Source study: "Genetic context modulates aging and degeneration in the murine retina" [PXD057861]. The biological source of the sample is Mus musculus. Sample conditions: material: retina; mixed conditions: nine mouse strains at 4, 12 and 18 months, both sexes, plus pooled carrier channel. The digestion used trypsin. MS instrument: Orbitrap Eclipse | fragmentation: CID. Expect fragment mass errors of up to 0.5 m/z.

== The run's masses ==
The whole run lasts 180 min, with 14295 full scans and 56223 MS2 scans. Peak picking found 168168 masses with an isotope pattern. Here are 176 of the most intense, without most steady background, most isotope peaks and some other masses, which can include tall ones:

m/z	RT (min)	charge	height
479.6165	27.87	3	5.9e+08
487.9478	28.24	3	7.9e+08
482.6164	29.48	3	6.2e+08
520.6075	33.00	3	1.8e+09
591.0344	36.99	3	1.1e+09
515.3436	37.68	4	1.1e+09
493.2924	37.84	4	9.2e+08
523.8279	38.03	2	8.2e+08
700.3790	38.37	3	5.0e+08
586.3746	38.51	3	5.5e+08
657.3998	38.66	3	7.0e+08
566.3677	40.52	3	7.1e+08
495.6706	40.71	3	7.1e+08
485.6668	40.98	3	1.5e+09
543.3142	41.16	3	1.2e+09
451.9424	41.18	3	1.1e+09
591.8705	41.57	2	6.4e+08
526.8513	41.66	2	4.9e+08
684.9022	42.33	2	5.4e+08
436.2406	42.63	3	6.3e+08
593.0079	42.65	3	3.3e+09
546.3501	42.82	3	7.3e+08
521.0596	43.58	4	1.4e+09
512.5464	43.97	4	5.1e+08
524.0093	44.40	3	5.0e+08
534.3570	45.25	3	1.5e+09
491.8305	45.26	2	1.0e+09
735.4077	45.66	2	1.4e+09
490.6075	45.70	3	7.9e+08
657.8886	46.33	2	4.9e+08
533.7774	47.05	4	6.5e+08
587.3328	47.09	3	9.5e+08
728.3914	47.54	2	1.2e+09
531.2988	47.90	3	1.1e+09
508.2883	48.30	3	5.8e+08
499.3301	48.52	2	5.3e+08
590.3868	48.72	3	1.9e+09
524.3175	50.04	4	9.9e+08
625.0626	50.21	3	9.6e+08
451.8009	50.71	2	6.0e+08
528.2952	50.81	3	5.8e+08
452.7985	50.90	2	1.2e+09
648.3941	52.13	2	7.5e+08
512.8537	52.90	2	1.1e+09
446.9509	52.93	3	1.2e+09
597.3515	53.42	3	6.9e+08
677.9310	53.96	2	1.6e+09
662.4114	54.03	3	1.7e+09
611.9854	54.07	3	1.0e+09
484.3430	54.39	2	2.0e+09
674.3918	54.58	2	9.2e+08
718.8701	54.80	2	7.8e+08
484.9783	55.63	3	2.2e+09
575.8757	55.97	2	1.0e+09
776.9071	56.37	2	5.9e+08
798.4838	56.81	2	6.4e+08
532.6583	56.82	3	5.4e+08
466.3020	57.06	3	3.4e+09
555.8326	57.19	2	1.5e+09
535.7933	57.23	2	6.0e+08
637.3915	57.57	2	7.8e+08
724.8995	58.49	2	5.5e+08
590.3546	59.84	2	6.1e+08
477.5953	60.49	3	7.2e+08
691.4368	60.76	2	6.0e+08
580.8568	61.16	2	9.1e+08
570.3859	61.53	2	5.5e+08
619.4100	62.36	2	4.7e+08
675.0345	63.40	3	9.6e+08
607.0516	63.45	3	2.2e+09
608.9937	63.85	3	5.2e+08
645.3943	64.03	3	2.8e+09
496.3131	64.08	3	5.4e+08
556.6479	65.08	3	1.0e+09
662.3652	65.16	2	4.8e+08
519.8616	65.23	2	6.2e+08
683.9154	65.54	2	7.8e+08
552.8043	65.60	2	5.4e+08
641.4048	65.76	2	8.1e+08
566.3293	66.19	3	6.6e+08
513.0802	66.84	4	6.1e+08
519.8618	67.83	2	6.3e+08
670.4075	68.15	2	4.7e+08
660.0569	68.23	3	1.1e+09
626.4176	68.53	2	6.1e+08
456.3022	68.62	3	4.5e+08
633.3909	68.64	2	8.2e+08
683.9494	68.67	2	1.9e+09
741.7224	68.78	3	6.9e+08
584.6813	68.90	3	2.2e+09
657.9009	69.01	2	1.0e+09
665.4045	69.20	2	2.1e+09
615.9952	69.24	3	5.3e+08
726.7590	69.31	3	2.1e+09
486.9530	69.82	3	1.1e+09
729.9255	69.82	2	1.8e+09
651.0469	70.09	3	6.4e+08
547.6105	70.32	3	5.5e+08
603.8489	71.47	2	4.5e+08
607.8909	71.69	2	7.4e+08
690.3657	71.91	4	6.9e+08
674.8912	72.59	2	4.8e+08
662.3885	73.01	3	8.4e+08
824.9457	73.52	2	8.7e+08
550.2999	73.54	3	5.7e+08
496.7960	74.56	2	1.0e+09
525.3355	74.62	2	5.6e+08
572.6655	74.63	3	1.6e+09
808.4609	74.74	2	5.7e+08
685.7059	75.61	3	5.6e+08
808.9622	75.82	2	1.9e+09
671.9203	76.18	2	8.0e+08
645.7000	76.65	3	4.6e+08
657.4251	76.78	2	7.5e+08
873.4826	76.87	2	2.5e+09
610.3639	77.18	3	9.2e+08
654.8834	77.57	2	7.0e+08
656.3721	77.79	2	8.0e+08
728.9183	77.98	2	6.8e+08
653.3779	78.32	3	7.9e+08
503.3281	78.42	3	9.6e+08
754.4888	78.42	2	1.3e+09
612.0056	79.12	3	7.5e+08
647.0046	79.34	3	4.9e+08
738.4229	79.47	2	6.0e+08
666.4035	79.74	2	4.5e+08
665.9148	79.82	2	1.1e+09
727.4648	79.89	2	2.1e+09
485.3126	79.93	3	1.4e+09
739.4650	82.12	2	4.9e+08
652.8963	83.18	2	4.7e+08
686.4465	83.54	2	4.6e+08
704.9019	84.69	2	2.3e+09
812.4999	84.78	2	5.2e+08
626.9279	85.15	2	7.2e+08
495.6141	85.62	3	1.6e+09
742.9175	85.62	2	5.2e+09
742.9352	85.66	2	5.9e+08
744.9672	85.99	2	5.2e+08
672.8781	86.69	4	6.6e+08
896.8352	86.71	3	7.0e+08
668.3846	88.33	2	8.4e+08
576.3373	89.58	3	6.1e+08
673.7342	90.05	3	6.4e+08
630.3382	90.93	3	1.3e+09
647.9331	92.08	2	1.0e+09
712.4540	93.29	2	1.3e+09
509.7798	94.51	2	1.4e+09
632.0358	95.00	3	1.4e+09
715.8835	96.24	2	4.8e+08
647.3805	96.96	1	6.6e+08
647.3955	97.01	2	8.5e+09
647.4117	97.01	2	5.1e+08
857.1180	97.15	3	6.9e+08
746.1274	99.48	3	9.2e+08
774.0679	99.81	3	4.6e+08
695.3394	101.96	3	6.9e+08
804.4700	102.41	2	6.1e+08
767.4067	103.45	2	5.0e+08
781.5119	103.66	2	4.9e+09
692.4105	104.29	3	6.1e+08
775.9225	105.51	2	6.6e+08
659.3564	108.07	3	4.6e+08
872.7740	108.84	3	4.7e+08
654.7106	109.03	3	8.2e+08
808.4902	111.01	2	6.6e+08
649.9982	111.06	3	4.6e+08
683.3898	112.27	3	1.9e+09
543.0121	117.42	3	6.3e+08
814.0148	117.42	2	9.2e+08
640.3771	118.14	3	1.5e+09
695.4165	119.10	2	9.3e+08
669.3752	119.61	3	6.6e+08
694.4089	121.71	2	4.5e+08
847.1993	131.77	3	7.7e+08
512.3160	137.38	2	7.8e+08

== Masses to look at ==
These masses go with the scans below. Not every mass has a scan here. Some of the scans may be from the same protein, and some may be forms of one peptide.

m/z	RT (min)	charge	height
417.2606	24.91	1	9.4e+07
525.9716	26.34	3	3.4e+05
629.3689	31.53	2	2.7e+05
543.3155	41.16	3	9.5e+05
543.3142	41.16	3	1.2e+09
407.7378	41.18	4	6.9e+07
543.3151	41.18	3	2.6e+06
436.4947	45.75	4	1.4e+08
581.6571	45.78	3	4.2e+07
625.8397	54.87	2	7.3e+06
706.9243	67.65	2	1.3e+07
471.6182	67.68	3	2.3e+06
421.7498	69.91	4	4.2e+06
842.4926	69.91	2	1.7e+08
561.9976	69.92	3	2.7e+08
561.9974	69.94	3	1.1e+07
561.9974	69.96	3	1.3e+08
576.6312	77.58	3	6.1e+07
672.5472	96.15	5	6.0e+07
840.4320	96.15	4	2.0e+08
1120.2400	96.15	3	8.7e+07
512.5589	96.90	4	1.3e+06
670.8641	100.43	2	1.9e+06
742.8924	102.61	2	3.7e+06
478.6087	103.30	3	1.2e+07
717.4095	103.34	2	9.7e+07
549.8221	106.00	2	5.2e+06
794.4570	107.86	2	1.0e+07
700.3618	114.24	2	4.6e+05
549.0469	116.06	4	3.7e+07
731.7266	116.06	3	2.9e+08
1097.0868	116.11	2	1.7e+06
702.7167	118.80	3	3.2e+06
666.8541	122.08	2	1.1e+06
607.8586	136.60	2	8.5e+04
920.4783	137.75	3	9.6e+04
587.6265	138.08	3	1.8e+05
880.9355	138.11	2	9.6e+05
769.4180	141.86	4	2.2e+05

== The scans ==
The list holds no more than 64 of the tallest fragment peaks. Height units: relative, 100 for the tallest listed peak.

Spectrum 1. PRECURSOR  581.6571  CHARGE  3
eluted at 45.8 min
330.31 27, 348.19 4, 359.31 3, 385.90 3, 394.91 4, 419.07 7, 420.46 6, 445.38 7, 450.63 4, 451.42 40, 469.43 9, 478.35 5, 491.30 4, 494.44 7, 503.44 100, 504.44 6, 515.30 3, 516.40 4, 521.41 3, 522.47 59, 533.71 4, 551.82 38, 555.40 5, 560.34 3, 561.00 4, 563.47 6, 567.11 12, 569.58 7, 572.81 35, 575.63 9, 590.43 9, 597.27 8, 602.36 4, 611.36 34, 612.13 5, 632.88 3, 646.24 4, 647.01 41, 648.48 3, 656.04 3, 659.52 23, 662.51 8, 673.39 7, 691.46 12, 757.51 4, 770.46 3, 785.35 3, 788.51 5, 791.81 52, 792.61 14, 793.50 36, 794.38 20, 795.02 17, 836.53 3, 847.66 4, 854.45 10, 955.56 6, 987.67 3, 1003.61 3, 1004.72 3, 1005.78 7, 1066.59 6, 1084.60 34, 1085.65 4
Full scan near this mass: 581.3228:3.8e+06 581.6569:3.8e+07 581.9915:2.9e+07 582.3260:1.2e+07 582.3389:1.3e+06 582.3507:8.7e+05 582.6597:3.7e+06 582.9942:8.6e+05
Peak labels: y3++ (330.31), b1 (420.46), y5++ (445.38), y1 (451.42), b6-H2O++ (469.43), b6++ (478.35), b2 (491.30), y2 (522.47), precursor-H2O+++ (575.63), b3 (590.43), b8++ (611.36), b9++ (647.01), y3 (659.52), y9++ (662.51), b4 (691.46), y4 (788.51), b5-H2O (836.53), b5 (854.45), b6 (955.56), b7-H2O (1066.59), b7 (1084.60), b7 M+1 (1085.65)
Possible sequences: {"(tmtpro)-DAVTYTEHAK(tmtpro)": 0.99}
From: Histone H4 (H4c1, P62806)

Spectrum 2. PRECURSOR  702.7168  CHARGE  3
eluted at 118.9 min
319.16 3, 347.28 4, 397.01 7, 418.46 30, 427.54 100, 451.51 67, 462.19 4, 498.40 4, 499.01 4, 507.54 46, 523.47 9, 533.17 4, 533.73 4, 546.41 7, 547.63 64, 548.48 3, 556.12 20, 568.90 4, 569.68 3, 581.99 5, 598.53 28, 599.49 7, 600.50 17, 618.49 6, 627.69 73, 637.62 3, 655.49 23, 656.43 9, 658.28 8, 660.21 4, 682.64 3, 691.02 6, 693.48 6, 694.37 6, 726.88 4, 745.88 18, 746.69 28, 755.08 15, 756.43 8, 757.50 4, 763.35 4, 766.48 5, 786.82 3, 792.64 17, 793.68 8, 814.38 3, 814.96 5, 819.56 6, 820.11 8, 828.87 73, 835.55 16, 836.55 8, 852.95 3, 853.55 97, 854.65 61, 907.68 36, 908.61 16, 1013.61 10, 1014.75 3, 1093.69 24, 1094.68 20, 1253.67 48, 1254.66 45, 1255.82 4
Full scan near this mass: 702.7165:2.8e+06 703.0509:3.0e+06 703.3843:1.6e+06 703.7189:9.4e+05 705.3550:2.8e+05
Peak labels: b1 (418.46), y5++ (427.54), y1 (451.51), y6-H2O++ (498.40), y6++ (507.54), b2 (546.41), b6++ (547.63), y2 (598.53), y2 M+1 (599.49), y7++ (600.50), b7-H2O++ (618.49), b7++ (627.69), y3 (655.49), y3 M+1 (656.43), b3 (693.48), b10-H2O++ (745.88), b10++ (755.08), y4 (756.43), y4 M+1 (757.50), b4 (792.64), b4 M+1 (793.68), b11-H2O++ (819.56), b11++ (828.87), y5-H2O (835.55), y5 (853.55), y5 M+1 (854.65), b5 (907.68), b5 M+1 (908.61), y6 (1013.61), y6 M+1 (1014.75), b6 (1093.69), b6 M+1 (1094.68), b7 (1253.67), b7 M+1 (1254.66)
Possible sequences: {"(tmtpro)-IQFVDWC(cam)PTGFK(tmtpro)": 0.99}
From: Tubulin alpha-1B chain (Tuba1b, P05213) (or a close relative)

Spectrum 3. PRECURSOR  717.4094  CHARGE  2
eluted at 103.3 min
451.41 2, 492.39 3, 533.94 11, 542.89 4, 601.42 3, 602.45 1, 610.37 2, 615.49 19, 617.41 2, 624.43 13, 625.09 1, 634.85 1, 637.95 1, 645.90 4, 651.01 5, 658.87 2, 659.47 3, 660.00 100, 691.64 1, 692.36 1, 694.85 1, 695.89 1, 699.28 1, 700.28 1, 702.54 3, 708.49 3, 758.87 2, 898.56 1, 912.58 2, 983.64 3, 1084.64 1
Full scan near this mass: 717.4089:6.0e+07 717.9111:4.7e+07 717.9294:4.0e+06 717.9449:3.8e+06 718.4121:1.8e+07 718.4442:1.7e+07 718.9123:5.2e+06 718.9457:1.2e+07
Peak labels: b6++ (492.39), b7-H2O++ (533.94), b7++ (542.89), b8-H2O++ (615.49), b8++ (624.43), b9++ (660.00), b3 (702.54), precursor-H2O++ (708.49), b6 (983.64)
Possible sequences: {"(tmtpro)-IHFPLATYAP": 0.99}
From: Tubulin alpha-1B chain (Tuba1b, P05213) (or a close relative)

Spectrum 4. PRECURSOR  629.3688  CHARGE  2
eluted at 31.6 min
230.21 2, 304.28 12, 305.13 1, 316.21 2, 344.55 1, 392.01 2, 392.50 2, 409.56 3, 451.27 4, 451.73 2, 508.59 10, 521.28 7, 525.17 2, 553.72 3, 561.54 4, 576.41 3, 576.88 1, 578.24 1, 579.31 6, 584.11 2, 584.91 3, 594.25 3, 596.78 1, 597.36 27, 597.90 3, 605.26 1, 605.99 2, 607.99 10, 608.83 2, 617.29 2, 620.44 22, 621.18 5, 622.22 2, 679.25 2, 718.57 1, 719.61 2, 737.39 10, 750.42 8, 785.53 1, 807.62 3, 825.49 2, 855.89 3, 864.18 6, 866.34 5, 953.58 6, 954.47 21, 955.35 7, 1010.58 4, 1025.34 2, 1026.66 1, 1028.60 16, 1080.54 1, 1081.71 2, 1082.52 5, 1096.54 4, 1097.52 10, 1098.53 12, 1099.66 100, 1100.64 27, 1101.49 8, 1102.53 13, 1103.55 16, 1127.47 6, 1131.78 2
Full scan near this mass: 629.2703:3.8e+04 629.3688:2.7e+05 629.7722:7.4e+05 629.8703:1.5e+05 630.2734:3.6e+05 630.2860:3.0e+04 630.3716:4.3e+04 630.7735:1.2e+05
Peak labels: y1 (451.27), b2 (521.28), y3 (579.31), a3 (594.25), precursor-H2O++ (620.44), y5 (737.39), b5 (750.42), y6 (866.34)
Possible sequences: {"(tmtpro)-SETGAGK(tmtpro)": 0.75, "another sequence or form": 0.25}
From: Tubulin alpha-1B chain (Tuba1b, P05213) (or a close relative), if the peptide is right

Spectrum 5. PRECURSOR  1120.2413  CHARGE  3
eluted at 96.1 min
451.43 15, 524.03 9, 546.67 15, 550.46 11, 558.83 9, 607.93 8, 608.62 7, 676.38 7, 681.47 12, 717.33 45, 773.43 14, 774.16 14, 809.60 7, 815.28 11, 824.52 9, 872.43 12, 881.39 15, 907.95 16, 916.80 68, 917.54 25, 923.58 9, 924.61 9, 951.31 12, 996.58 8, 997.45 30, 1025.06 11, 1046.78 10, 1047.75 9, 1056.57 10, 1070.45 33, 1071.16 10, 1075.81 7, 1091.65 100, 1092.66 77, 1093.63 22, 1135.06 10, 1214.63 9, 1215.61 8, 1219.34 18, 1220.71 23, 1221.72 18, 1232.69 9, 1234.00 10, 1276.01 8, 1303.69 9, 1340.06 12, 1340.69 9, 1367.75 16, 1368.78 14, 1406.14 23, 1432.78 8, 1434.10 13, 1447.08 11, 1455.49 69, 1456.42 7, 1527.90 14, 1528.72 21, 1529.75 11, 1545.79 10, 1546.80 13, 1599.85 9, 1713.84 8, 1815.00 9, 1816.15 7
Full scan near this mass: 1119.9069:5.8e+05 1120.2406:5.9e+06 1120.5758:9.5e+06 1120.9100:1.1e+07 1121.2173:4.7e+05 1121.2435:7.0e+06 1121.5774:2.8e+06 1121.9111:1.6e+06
Peak labels: y1 (451.43), b6++ (524.03), y2 (550.46), b3 (676.38), y3 (681.47), b10++ (717.33), b11++ (773.43), y4 (809.60), b13++ (881.39), b14++ (916.80), y5 (923.58), b15++ (996.58), b16++ (1070.45), y7 (1091.65), y7 M+1 (1092.66), b8-H2O (1214.63), y8 (1220.71), y8 M+1 (1221.72), b8 (1232.69), b20++ (1276.01), b9 (1303.69), b21++ (1340.06), y9 (1367.75), y9 M+1 (1368.78), b10 (1432.78), y10 or b11-H2O (1527.90), b11 (1545.79), b14-NH3 (1815.00), b14-NH3 M+1 (1816.15)
Possible sequences: {"(tmtpro)-AYHEQLSVAEITNAC(cam)FEPANQMVK(tmtpro)": 0.99}
From: Tubulin alpha-1B chain (Tuba1b, P05213) (or a close relative)

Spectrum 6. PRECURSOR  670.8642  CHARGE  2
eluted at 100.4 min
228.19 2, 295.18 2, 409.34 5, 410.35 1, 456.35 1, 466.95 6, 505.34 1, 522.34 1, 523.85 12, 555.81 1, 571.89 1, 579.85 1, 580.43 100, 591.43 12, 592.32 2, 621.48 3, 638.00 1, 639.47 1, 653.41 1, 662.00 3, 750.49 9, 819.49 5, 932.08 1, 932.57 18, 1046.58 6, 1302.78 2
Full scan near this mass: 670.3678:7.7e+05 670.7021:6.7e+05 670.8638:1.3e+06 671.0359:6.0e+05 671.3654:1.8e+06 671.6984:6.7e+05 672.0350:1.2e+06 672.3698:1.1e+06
Peak labels: y2 (295.18), y3 (409.34), y3 M+1 (410.35), b3 (591.43), b3 M+1 (592.32), precursor-H2O++ (662.00), y6 (750.49), b5 (819.49), b6 (932.57), b7 (1046.58)
Possible sequences: {"(tmtpro)-TGQPMINLY": 0.99}
From: RNA-binding protein FUS (Fus, P56959)

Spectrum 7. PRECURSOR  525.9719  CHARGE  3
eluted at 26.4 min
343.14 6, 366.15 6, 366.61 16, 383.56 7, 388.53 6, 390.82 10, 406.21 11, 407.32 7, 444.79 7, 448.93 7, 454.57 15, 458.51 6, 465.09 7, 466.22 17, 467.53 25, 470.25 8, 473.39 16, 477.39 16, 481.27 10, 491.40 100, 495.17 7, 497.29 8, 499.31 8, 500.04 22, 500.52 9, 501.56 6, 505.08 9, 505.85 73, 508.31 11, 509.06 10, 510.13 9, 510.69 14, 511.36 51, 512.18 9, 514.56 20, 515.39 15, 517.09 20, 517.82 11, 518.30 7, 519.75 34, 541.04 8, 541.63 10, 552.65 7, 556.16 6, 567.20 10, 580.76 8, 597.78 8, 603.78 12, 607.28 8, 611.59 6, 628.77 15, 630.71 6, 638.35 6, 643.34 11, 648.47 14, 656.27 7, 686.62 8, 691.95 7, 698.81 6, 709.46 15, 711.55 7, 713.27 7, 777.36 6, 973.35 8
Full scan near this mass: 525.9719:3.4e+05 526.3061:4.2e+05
Peak labels: no assignments
Possible sequences: unknown

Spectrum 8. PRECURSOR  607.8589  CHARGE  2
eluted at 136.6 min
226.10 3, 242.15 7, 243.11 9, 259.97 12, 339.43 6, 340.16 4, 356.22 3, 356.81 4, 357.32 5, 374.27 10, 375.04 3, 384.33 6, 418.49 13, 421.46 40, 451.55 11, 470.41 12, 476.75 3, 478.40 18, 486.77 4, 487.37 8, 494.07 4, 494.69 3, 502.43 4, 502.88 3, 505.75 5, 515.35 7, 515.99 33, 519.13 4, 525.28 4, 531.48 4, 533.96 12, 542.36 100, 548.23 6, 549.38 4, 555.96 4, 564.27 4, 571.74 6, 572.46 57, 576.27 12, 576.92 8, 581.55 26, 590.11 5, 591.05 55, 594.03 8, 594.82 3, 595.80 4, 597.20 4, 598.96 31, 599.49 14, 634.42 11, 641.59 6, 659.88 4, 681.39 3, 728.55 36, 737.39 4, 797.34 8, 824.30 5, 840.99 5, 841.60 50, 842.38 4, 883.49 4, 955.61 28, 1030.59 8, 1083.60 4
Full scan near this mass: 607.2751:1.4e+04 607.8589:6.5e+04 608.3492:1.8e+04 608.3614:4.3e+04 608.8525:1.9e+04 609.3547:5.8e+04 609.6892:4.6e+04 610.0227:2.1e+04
Peak labels: y2-H2O (242.15), y2-NH3 (243.11), y3-H2O (356.22), y3-NH3 (357.32), y3 (374.27), b1 (418.49), y4-NH3 (470.41), y4 (487.37), b2 (581.55), precursor-H2O++ (598.96), y5 (634.42), b3 (728.55), b4 (841.60), b5 (955.61), b6 (1083.60)
Possible sequences: {"(tmtpro)-LYFLNQL": 0.99}
From: RNA cytidine acetyltransferase (Nat10, Q8K224)

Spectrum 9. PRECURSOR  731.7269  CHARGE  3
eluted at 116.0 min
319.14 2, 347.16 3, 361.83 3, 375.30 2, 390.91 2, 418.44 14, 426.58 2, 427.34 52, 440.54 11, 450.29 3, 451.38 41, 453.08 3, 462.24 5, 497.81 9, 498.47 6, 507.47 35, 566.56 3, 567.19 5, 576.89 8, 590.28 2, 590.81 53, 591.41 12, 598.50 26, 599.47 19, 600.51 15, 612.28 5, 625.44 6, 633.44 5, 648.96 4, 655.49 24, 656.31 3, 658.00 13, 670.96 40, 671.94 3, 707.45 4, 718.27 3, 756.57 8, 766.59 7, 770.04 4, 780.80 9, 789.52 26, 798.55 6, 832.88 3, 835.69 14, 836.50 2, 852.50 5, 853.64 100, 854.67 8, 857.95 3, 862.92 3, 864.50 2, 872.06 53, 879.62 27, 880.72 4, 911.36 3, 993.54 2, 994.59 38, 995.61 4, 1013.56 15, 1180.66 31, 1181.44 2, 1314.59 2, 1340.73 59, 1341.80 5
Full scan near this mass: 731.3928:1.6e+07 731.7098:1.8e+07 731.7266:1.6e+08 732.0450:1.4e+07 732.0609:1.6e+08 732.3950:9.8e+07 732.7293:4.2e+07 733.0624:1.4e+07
Relative to scan 2, this peptide measures about 87.03 Da heavier. Recurring here: that scan's y1, y2, y3, y4, y5, y5++, y6 and y6++. Moved by the same mass, divided by the ion's charge: scan 2's b2 to 633.44 (b3 here), b4 to 879.62 (b5 here), b5 to 994.59 (b6 here), b6 to 1180.66 (b7 here), b6++ to 590.81 (b7++ here).
Peak labels: y5++ (427.34), b5++ (440.54), y1 (451.38), b6++ (497.81), y6++ (507.47), b7++ (590.81), y2 (598.50), b3 (633.44), y3 (655.49), y3 M+1 (656.31), y8++ (658.00), b8++ (670.96), y9++ (707.45), y4 (756.57), b10++ (770.04), y10++ (780.80), b11-H2O++ (789.52), b11++ (798.55), y5 (853.64), y5 M+1 (854.67), b12++ (872.06), b5 (879.62), b5 M+1 (880.72), b6 (994.59), y6 (1013.56), b7 (1180.66), y8 (1314.59), b8 (1340.73), b8 M+1 (1341.80)
Possible sequences: {"(tmtpro)-SIQFVDWC(cam)PTGFK(tmtpro)": 0.99}
From: Tubulin alpha-1B chain (Tuba1b, P05213) (or a close relative)

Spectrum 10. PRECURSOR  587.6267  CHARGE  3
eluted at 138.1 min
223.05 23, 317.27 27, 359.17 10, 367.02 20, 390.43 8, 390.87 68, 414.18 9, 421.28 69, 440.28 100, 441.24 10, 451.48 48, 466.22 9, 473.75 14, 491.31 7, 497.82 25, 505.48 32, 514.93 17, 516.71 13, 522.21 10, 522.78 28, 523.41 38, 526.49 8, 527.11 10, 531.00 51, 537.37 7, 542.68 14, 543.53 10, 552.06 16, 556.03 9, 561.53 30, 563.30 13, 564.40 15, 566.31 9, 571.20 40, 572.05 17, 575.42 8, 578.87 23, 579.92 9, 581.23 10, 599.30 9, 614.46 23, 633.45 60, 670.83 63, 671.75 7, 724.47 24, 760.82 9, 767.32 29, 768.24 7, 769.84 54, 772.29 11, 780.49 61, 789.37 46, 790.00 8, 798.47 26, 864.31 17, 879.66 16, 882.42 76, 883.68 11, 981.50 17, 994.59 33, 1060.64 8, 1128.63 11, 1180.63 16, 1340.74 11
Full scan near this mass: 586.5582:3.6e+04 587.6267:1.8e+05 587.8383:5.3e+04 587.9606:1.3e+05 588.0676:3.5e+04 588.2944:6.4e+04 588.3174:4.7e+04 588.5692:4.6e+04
Compared with scan 9, this peptide measures about 432.30 Da lighter. The peaks in common include that scan's b5++, b6, b6++, b7, b8, b8++, b10++ and b11++. Moved by the same mass, divided by the ion's charge: scan 9's y3 to 223.05 (y2 here), y5 to 421.28 (y4 here), y6 to 581.23 (y5 here), y8 to 882.42 (y7 here), y9++ to 491.31 (y8++ here).
Peak labels: y2 (223.05), b3++ (317.27), b4++ (390.87), y4 (421.28), b5++ (440.28), y8++ (491.31), b6++ (497.82), b2 (505.48), y5-H2O (563.30), y5 (581.23), b3 (633.45), b8++ (670.83), y6 (767.32), y6 M+1 (768.24), b10++ (769.84), b4 (780.49), b11-H2O++ (789.37), b11++ (798.47), b5 (879.66), y7 (882.42), y8 (981.50), b6 (994.59), y9 (1128.63), b7 (1180.63), b8 (1340.74)
Possible sequences: {"(tmtpro)-SIQFVDWC(cam)PTGF": 0.99}
From: Tubulin alpha-1B chain (Tuba1b, P05213) (or a close relative)

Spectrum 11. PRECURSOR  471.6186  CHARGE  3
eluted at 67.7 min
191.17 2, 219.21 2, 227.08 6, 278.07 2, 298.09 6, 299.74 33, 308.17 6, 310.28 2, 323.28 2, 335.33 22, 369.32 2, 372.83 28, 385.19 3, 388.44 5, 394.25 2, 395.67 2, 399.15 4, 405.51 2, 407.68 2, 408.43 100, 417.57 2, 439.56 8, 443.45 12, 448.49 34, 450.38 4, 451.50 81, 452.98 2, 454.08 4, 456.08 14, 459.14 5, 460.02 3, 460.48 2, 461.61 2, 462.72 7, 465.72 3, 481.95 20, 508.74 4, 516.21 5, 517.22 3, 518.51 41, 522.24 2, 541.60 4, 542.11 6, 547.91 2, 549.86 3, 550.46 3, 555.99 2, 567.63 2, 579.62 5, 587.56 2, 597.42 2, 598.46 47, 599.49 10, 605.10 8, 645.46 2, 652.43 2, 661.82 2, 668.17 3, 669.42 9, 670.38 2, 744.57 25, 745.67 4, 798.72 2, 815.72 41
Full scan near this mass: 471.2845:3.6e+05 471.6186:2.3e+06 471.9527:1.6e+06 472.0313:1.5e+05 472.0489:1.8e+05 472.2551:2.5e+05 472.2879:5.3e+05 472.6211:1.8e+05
Peak labels: y2++ (299.74), y3++ (335.33), b4++ (372.83), b5++ (408.43), y5++ (448.49), y1 (451.50), b6++ (481.95), b2 (518.51), a3 (587.56), y2 (598.46), y2 M+1 (599.49), y3 (669.42), y3 M+1 (670.38), b4 (744.57), b4 M+1 (745.67), y4 (798.72), b5 (815.72)
Possible sequences: {"(tmtpro)-NVPEAFK(tmtpro)": 0.99}
From: WW domain-binding protein 2 (Wbp2, P97765)

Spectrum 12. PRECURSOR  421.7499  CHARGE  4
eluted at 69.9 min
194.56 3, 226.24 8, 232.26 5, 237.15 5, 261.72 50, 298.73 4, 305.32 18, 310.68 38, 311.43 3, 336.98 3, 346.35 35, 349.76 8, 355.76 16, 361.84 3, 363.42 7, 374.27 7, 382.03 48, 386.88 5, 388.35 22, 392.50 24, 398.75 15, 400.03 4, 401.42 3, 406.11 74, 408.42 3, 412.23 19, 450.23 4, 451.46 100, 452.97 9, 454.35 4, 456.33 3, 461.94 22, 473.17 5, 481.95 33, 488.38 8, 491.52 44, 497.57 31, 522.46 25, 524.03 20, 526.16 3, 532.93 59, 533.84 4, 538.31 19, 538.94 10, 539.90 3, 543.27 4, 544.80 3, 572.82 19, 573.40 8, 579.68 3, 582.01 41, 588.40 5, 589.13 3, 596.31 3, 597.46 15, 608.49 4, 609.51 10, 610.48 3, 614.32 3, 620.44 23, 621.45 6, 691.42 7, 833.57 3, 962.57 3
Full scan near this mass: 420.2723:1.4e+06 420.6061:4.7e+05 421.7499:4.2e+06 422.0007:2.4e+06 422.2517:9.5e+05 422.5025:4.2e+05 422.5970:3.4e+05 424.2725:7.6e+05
Peak labels: y1++ (226.24), y2++ (261.72), y3++ (305.32), b4++ (346.35), y4++ (361.84), b5++ (382.03), b1 (392.50), b6-H2O++ (408.42), y1 (451.46), y6-H2O++ (452.97), y6++ (461.94), b7++ (481.95), y7-H2O++ (488.38), b2 (491.52), y7++ (497.57), y2 (522.46), y8-H2O++ (524.03), y8++ (532.93), b8++ (538.31), b9++ (582.01), y9++ (597.46), b10-H2O++ (608.49), y3 (609.51), y3 M+1 (610.48), b3 (620.44), b3 M+1 (621.45), b4 (691.42), b6 (833.57), b7 (962.57)
Possible sequences: {"(tmtpro)-SVEAAAELSAK(tmtpro)": 0.99}
From: Ptms protein (Ptms, Q66JR8)

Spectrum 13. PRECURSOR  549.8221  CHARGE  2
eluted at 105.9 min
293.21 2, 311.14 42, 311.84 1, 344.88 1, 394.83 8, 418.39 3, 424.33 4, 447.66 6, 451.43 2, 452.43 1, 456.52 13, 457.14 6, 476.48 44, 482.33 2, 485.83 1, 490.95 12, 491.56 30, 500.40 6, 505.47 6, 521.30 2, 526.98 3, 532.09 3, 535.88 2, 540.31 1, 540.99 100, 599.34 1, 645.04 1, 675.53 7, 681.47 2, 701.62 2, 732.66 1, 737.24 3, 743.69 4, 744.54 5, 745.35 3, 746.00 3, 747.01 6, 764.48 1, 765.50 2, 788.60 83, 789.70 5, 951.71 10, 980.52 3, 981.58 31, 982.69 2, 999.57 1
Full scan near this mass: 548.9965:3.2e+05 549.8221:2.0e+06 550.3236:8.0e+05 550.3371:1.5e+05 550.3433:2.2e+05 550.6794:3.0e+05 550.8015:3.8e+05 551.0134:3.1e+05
Peak labels: y2 (311.14), b1 (418.39), y3 (424.33), b2 (505.47), precursor-H2O++ (540.99), b4 (675.53), y6 (681.47), b5 (788.60), b5 M+1 (789.70), b6 (951.71)
Possible sequences: {"(tmtpro)-ISGLIYE": 0.95}
From: Histone H4 (H4c1, P62806)

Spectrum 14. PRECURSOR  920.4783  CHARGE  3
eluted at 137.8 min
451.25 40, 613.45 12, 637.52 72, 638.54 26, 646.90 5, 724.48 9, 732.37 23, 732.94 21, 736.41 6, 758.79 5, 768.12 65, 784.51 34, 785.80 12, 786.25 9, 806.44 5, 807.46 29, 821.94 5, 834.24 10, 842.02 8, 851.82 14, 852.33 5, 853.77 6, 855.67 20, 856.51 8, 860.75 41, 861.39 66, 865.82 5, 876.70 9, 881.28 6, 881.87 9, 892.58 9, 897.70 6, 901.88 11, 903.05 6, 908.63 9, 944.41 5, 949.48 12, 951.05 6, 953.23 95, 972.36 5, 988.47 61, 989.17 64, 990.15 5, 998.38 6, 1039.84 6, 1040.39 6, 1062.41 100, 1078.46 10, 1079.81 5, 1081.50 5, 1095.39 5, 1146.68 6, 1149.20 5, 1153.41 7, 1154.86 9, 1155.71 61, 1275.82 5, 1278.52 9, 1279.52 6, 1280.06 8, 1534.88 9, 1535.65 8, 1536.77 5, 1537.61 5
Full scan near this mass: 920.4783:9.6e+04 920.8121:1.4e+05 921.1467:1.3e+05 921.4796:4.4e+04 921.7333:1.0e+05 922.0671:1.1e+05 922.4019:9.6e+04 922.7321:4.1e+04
Peak labels: y1 (451.25), y7++ (613.45), y2 (637.52), y2 M+1 (638.54), b11++ (732.37), b12-H2O++ (758.79), b12++ (768.12), y3 (784.51), b5 (834.24), b13-H2O++ (851.82), y4 (855.67), y4 M+1 (856.51), b13++ (861.39), b14-H2O++ or y5-H2O (908.63), b6 (949.48), b15++ (953.23), b16++ (988.47), b17++ (1062.41), b7 (1078.46), b18++ (1154.86), b9 (1278.52), b9 M+1 (1279.52), b12 (1534.88)
Possible sequences: {"(tmtpro)-TLADEDEAEQGAWLAAFWK(tmtpro)": 0.99}
From: RNA cytidine acetyltransferase (Nat10, Q8K224)

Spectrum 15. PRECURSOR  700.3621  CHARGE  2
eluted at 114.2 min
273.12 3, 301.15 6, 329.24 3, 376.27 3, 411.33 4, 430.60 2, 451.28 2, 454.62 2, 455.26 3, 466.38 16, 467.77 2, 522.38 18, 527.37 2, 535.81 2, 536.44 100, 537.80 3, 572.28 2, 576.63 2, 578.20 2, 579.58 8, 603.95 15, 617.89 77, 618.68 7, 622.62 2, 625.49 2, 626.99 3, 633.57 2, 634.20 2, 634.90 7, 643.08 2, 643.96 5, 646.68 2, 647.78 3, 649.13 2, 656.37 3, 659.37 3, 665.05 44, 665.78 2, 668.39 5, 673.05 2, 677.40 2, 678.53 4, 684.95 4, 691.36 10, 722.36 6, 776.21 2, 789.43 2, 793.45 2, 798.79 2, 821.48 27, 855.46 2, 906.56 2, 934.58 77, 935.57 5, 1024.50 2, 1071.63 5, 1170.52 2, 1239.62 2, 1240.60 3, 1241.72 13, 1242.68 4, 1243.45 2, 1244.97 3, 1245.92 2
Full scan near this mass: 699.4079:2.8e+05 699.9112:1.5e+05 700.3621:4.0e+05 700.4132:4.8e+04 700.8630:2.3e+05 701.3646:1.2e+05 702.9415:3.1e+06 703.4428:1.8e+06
Peak labels: y2 (329.24), b1 (376.27), y3 (466.38), b2 (536.44), y4 (579.58), b7++ (617.89), y5 (678.53), precursor-H2O++ (691.36), b3 (722.36), b4 (821.48), b5 (934.58), b5 M+1 (935.57), y7 (1024.50), b6 (1071.63)
Possible sequences: {"(tmtpro)-AC(cam)WVLHYF": 0.99}
From: Importin-7 (Ipo7, Q9EPL8)

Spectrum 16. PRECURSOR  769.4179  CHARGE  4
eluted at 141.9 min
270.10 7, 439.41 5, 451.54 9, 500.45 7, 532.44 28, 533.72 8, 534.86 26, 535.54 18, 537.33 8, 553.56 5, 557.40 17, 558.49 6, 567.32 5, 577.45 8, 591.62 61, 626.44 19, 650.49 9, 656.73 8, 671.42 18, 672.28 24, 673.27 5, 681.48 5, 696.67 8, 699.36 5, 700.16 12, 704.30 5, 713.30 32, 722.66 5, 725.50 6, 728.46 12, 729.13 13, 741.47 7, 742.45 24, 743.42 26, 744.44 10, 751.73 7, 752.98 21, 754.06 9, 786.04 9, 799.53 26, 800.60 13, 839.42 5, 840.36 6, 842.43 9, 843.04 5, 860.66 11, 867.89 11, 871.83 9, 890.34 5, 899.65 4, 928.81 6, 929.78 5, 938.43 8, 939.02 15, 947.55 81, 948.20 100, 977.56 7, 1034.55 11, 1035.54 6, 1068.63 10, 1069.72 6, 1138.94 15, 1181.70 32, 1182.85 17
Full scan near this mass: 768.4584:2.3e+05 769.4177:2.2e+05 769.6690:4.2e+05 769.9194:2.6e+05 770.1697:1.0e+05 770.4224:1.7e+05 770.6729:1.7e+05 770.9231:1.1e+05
Peak labels: y4 (500.45), b2 (532.44), y5 (557.40), y5 M+1 (558.49), b9++ (591.62), y13++ (671.42), y6 (672.28), y6 M+1 (673.27), y14++ (700.16), y15++ (728.46), b4 (742.45), y7 (743.42), y7 M+1 (744.44), y16++ (786.04), b5 (799.53), b5 M+1 (800.60), y17++ (842.43), b15++ (867.89), y19++ (947.55), y9 (977.56), y10 (1034.55), y10 M+1 (1035.54), b8 (1068.63), b8 M+1 (1069.72), y23++ (1138.94), b9 (1181.70), b9 M+1 (1182.85)
Possible sequences: {"(tmtpro)-QVPLGPDGLPLLDGGPPLGSFADGPLDR": 0.99}
From: Splicing regulator ARVCF (Arvcf, P98203)

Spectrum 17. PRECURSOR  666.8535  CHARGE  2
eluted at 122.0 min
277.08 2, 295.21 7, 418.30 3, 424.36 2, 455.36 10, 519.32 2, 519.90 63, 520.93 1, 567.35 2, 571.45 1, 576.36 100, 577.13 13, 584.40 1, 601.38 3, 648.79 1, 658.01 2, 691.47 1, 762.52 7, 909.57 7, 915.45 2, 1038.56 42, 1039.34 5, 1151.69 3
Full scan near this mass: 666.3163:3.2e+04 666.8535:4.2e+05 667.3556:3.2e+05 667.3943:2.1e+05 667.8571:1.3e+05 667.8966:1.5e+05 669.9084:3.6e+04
Peak labels: y2 (295.21), b1 (418.30), b6++ (455.36), b3 (576.36), precursor-H2O++ (658.01), b4 (691.47), b5 (762.52), b6 (909.57), b7 (1038.56), b8 (1151.69)
Possible sequences: {"(tmtpro)-LTGDAFELY": 0.99}
From: Neuroplastin (Nptn, P97300)

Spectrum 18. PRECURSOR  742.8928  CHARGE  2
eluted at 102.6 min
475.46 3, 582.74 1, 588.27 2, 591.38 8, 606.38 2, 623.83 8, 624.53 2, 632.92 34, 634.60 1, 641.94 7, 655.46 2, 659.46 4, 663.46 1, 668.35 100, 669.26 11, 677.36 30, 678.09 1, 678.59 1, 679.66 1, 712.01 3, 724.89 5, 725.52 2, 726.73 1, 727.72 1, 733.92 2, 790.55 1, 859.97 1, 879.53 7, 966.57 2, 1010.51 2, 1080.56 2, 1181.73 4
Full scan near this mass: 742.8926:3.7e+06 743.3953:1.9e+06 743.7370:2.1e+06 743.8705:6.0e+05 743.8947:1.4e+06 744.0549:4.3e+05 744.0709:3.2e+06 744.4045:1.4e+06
Peak labels: b2 (475.46), precursor-H2O++ (733.92), b5 (879.53), b6 (966.57), b7 (1080.56), b8 (1181.73)
Possible sequences: {"(tmtpro)-AVC(cam)MLSNTTAI": 0.90}
From: Tubulin alpha-1B chain (Tuba1b, P05213) (or a close relative)

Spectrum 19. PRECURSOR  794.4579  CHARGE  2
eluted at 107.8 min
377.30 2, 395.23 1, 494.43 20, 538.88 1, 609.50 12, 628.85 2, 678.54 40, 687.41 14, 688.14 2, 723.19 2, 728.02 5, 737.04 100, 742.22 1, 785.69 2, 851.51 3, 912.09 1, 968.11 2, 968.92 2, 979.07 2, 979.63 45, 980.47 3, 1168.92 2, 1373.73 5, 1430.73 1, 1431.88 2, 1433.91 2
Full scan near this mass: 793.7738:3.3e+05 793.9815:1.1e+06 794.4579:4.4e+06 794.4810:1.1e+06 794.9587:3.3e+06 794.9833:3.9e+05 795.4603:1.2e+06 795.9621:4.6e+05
Peak labels: y5-H2O (494.43), y6 (609.50), b4 (688.14), y7 (737.04), b5 (851.51), b6 (979.63), b6 M+1 (980.47), b10 (1373.73)
Possible sequences: {"(tmtpro)-VGINYQPPTVVP": 0.80, "another sequence or form": 0.20}
From: Tubulin alpha-1B chain (Tuba1b, P05213) (or a close relative), if the peptide is right

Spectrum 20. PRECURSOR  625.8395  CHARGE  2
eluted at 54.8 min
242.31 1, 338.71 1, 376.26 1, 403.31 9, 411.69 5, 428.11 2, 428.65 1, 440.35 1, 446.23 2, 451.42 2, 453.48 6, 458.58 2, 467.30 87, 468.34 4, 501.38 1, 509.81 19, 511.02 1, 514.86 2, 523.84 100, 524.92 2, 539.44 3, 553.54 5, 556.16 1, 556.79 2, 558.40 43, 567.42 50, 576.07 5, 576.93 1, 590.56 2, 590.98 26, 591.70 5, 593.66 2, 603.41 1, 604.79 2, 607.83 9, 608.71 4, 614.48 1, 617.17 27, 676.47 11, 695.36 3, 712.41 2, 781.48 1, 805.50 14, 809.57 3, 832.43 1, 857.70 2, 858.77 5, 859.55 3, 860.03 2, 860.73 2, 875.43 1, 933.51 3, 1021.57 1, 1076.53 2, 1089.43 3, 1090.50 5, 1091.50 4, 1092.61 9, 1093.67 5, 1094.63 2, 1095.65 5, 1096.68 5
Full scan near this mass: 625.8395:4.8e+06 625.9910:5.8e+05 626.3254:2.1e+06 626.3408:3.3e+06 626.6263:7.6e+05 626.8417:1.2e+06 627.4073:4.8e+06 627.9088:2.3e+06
Peak labels: b4++ (403.31), b5++ (467.30), b6++ (523.84), b2 (539.44), b7-H2O++ or y5-NH3 (558.40), b7++ (567.42), precursor-H2O++ (617.17), b3 (676.47), y6-NH3 (695.36), b4 (805.50), b5 (933.51)
Possible sequences: {"(tmtpro)-AYHEQLSV": 0.99}
From: Tubulin alpha-1B chain (Tuba1b, P05213) (or a close relative)

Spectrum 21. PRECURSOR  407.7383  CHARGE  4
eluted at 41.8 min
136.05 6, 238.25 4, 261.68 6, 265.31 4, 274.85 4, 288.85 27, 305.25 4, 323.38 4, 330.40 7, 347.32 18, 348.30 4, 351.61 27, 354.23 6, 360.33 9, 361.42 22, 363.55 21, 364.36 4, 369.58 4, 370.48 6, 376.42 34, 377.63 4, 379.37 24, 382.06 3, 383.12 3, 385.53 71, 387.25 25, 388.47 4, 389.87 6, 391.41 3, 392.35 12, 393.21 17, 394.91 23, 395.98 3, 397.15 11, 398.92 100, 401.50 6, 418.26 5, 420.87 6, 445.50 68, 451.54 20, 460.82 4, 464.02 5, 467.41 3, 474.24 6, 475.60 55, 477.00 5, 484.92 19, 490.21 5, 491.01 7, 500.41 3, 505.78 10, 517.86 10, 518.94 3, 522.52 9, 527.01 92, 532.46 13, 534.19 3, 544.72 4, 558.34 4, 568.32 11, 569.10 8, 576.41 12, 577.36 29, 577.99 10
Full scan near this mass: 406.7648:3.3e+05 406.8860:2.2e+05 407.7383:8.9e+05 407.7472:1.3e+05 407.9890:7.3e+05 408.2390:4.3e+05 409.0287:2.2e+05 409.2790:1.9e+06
Compared with scan 1, the neutral mass is about 115.03 Da lighter. The peaks in common include that scan's y1, y2 and y5++. Moved by the same mass: scan 1's b2 to 376.42 (b1 here), b3 to 475.60 (b2 here), b4 to 576.41 (b3 here).
Peak labels: b4-H2O++ (361.42), b1 (376.42), y7+++ (385.53), y4++ (394.91), y5++ (445.50), y1 (451.54), b2 (475.60), y2 (522.52), y6++ (527.01), b3 (576.41), y7++ (577.36)
Possible sequences: {"(tmtpro)-AVTYTEHAK(tmtpro)": 0.99}
From: Histone H4 (H4c1, P62806)

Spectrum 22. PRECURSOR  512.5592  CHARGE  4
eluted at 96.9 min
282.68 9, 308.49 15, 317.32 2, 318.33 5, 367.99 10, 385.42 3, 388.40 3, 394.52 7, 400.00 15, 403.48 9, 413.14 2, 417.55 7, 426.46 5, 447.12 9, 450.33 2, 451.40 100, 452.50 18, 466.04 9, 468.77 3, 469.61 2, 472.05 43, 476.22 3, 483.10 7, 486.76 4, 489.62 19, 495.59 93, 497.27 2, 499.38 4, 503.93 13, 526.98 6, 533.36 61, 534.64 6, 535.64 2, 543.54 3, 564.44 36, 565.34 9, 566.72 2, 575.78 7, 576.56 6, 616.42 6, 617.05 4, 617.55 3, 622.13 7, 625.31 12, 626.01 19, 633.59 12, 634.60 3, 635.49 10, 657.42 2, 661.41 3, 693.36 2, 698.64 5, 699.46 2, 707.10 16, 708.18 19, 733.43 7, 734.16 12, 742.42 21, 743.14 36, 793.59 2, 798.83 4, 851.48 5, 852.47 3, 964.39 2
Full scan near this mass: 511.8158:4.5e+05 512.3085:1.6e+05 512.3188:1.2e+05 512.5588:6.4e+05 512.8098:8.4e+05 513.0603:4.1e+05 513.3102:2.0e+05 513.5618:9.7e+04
Peak labels: y2++ (282.68), b4++ (367.99), y4++ (400.00), b5++ (403.48), y1 (451.40), y1 M+1 (452.50), y2 (564.44), y2 M+1 (565.34), b9++ (625.31), b3 (633.59), b3 M+1 (634.60), y3 (635.49), y9++ (657.42), b10++ (707.10), y10++ (708.18), b11++ (742.42)
Possible sequences: {"K(tmtpro)TVTAMDVVYALK(tmtpro)": 0.65, "(tmtpro)-KTVTAMDVVYALK(tmtpro)": 0.30}
Too few site-determining ions to place the modification firmly.
From: Histone H4 (H4c1, P62806)

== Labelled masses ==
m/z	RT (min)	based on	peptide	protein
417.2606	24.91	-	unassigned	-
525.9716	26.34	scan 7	unassigned	-
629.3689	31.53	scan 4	(tmtpro)-SETGAGK(tmtpro) (uncertain)	Tuba1b (or a close relative), if the peptide is right
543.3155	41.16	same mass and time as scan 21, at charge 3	(tmtpro)-AVTYTEHAK(tmtpro)	H4c1
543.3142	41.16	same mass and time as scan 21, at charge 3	(tmtpro)-AVTYTEHAK(tmtpro)	H4c1
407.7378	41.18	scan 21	(tmtpro)-AVTYTEHAK(tmtpro)	H4c1
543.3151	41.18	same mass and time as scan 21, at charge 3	(tmtpro)-AVTYTEHAK(tmtpro)	H4c1
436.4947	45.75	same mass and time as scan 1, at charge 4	(tmtpro)-DAVTYTEHAK(tmtpro)	H4c1
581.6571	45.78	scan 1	(tmtpro)-DAVTYTEHAK(tmtpro)	H4c1
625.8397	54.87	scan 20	(tmtpro)-AYHEQLSV	Tuba1b (or a close relative)
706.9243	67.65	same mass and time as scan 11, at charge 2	(tmtpro)-NVPEAFK(tmtpro)	Wbp2
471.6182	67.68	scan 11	(tmtpro)-NVPEAFK(tmtpro)	Wbp2
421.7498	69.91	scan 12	(tmtpro)-SVEAAAELSAK(tmtpro)	Ptms
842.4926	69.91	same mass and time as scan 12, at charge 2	(tmtpro)-SVEAAAELSAK(tmtpro)	Ptms
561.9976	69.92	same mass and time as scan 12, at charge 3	(tmtpro)-SVEAAAELSAK(tmtpro)	Ptms
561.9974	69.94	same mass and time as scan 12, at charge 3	(tmtpro)-SVEAAAELSAK(tmtpro)	Ptms
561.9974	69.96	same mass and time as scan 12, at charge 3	(tmtpro)-SVEAAAELSAK(tmtpro)	Ptms
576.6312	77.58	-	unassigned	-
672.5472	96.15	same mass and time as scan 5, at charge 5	(tmtpro)-AYHEQLSVAEITNAC(cam)FEPANQMVK(tmtpro)	Tuba1b (or a close relative)
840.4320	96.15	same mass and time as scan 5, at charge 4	(tmtpro)-AYHEQLSVAEITNAC(cam)FEPANQMVK(tmtpro)	Tuba1b (or a close relative)
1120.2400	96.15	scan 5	(tmtpro)-AYHEQLSVAEITNAC(cam)FEPANQMVK(tmtpro)	Tuba1b (or a close relative)
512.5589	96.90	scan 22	K(tmtpro)TVTAMDVVYALK(tmtpro) (site uncertain)	H4c1
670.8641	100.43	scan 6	(tmtpro)-TGQPMINLY	Fus
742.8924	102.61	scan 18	(tmtpro)-AVC(cam)MLSNTTAI	Tuba1b (or a close relative)
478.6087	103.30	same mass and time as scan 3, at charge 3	(tmtpro)-IHFPLATYAP	Tuba1b (or a close relative)
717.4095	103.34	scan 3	(tmtpro)-IHFPLATYAP	Tuba1b (or a close relative)
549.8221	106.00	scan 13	(tmtpro)-ISGLIYE	H4c1
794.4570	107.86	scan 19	(tmtpro)-VGINYQPPTVVP (uncertain)	Tuba1b (or a close relative), if the peptide is right
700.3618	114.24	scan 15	(tmtpro)-AC(cam)WVLHYF	Ipo7
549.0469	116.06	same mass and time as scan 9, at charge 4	(tmtpro)-SIQFVDWC(cam)PTGFK(tmtpro)	Tuba1b (or a close relative)
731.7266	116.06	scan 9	(tmtpro)-SIQFVDWC(cam)PTGFK(tmtpro)	Tuba1b (or a close relative)
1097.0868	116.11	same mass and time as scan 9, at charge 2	(tmtpro)-SIQFVDWC(cam)PTGFK(tmtpro)	Tuba1b (or a close relative)
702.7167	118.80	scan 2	(tmtpro)-IQFVDWC(cam)PTGFK(tmtpro)	Tuba1b (or a close relative)
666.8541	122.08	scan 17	(tmtpro)-LTGDAFELY	Nptn
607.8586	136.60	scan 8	(tmtpro)-LYFLNQL	Nat10
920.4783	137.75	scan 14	(tmtpro)-TLADEDEAEQGAWLAAFWK(tmtpro)	Nat10
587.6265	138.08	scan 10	(tmtpro)-SIQFVDWC(cam)PTGF	Tuba1b (or a close relative)
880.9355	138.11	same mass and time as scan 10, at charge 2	(tmtpro)-SIQFVDWC(cam)PTGF	Tuba1b (or a close relative)
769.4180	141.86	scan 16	(tmtpro)-QVPLGPDGLPLLDGGPPLGSFADGPLDR	Arvcf

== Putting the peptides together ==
- Scans 1, 13, 21 and 22: 4 peptides of Histone H4 (H4c1, P62806). These scans cover residues 47-53, 69-78 and 80-92 of its 103 residues.
- Scans 2, 3, 5, 9, 10, 18 and 20: 7 peptides of Tubulin alpha-1B chain (Tuba1b, P05213). These scans cover residues 265-274, 281-304, 340-352 and 374-384 of its 451 residues. Each could also come from a close relative. Scans 4 and 19 may belong here too.
- Scans 8 and 14: 2 peptides of RNA cytidine acetyltransferase (Nat10, Q8K224). These scans cover residues 751-769 and 848-854 of its 1024 residues.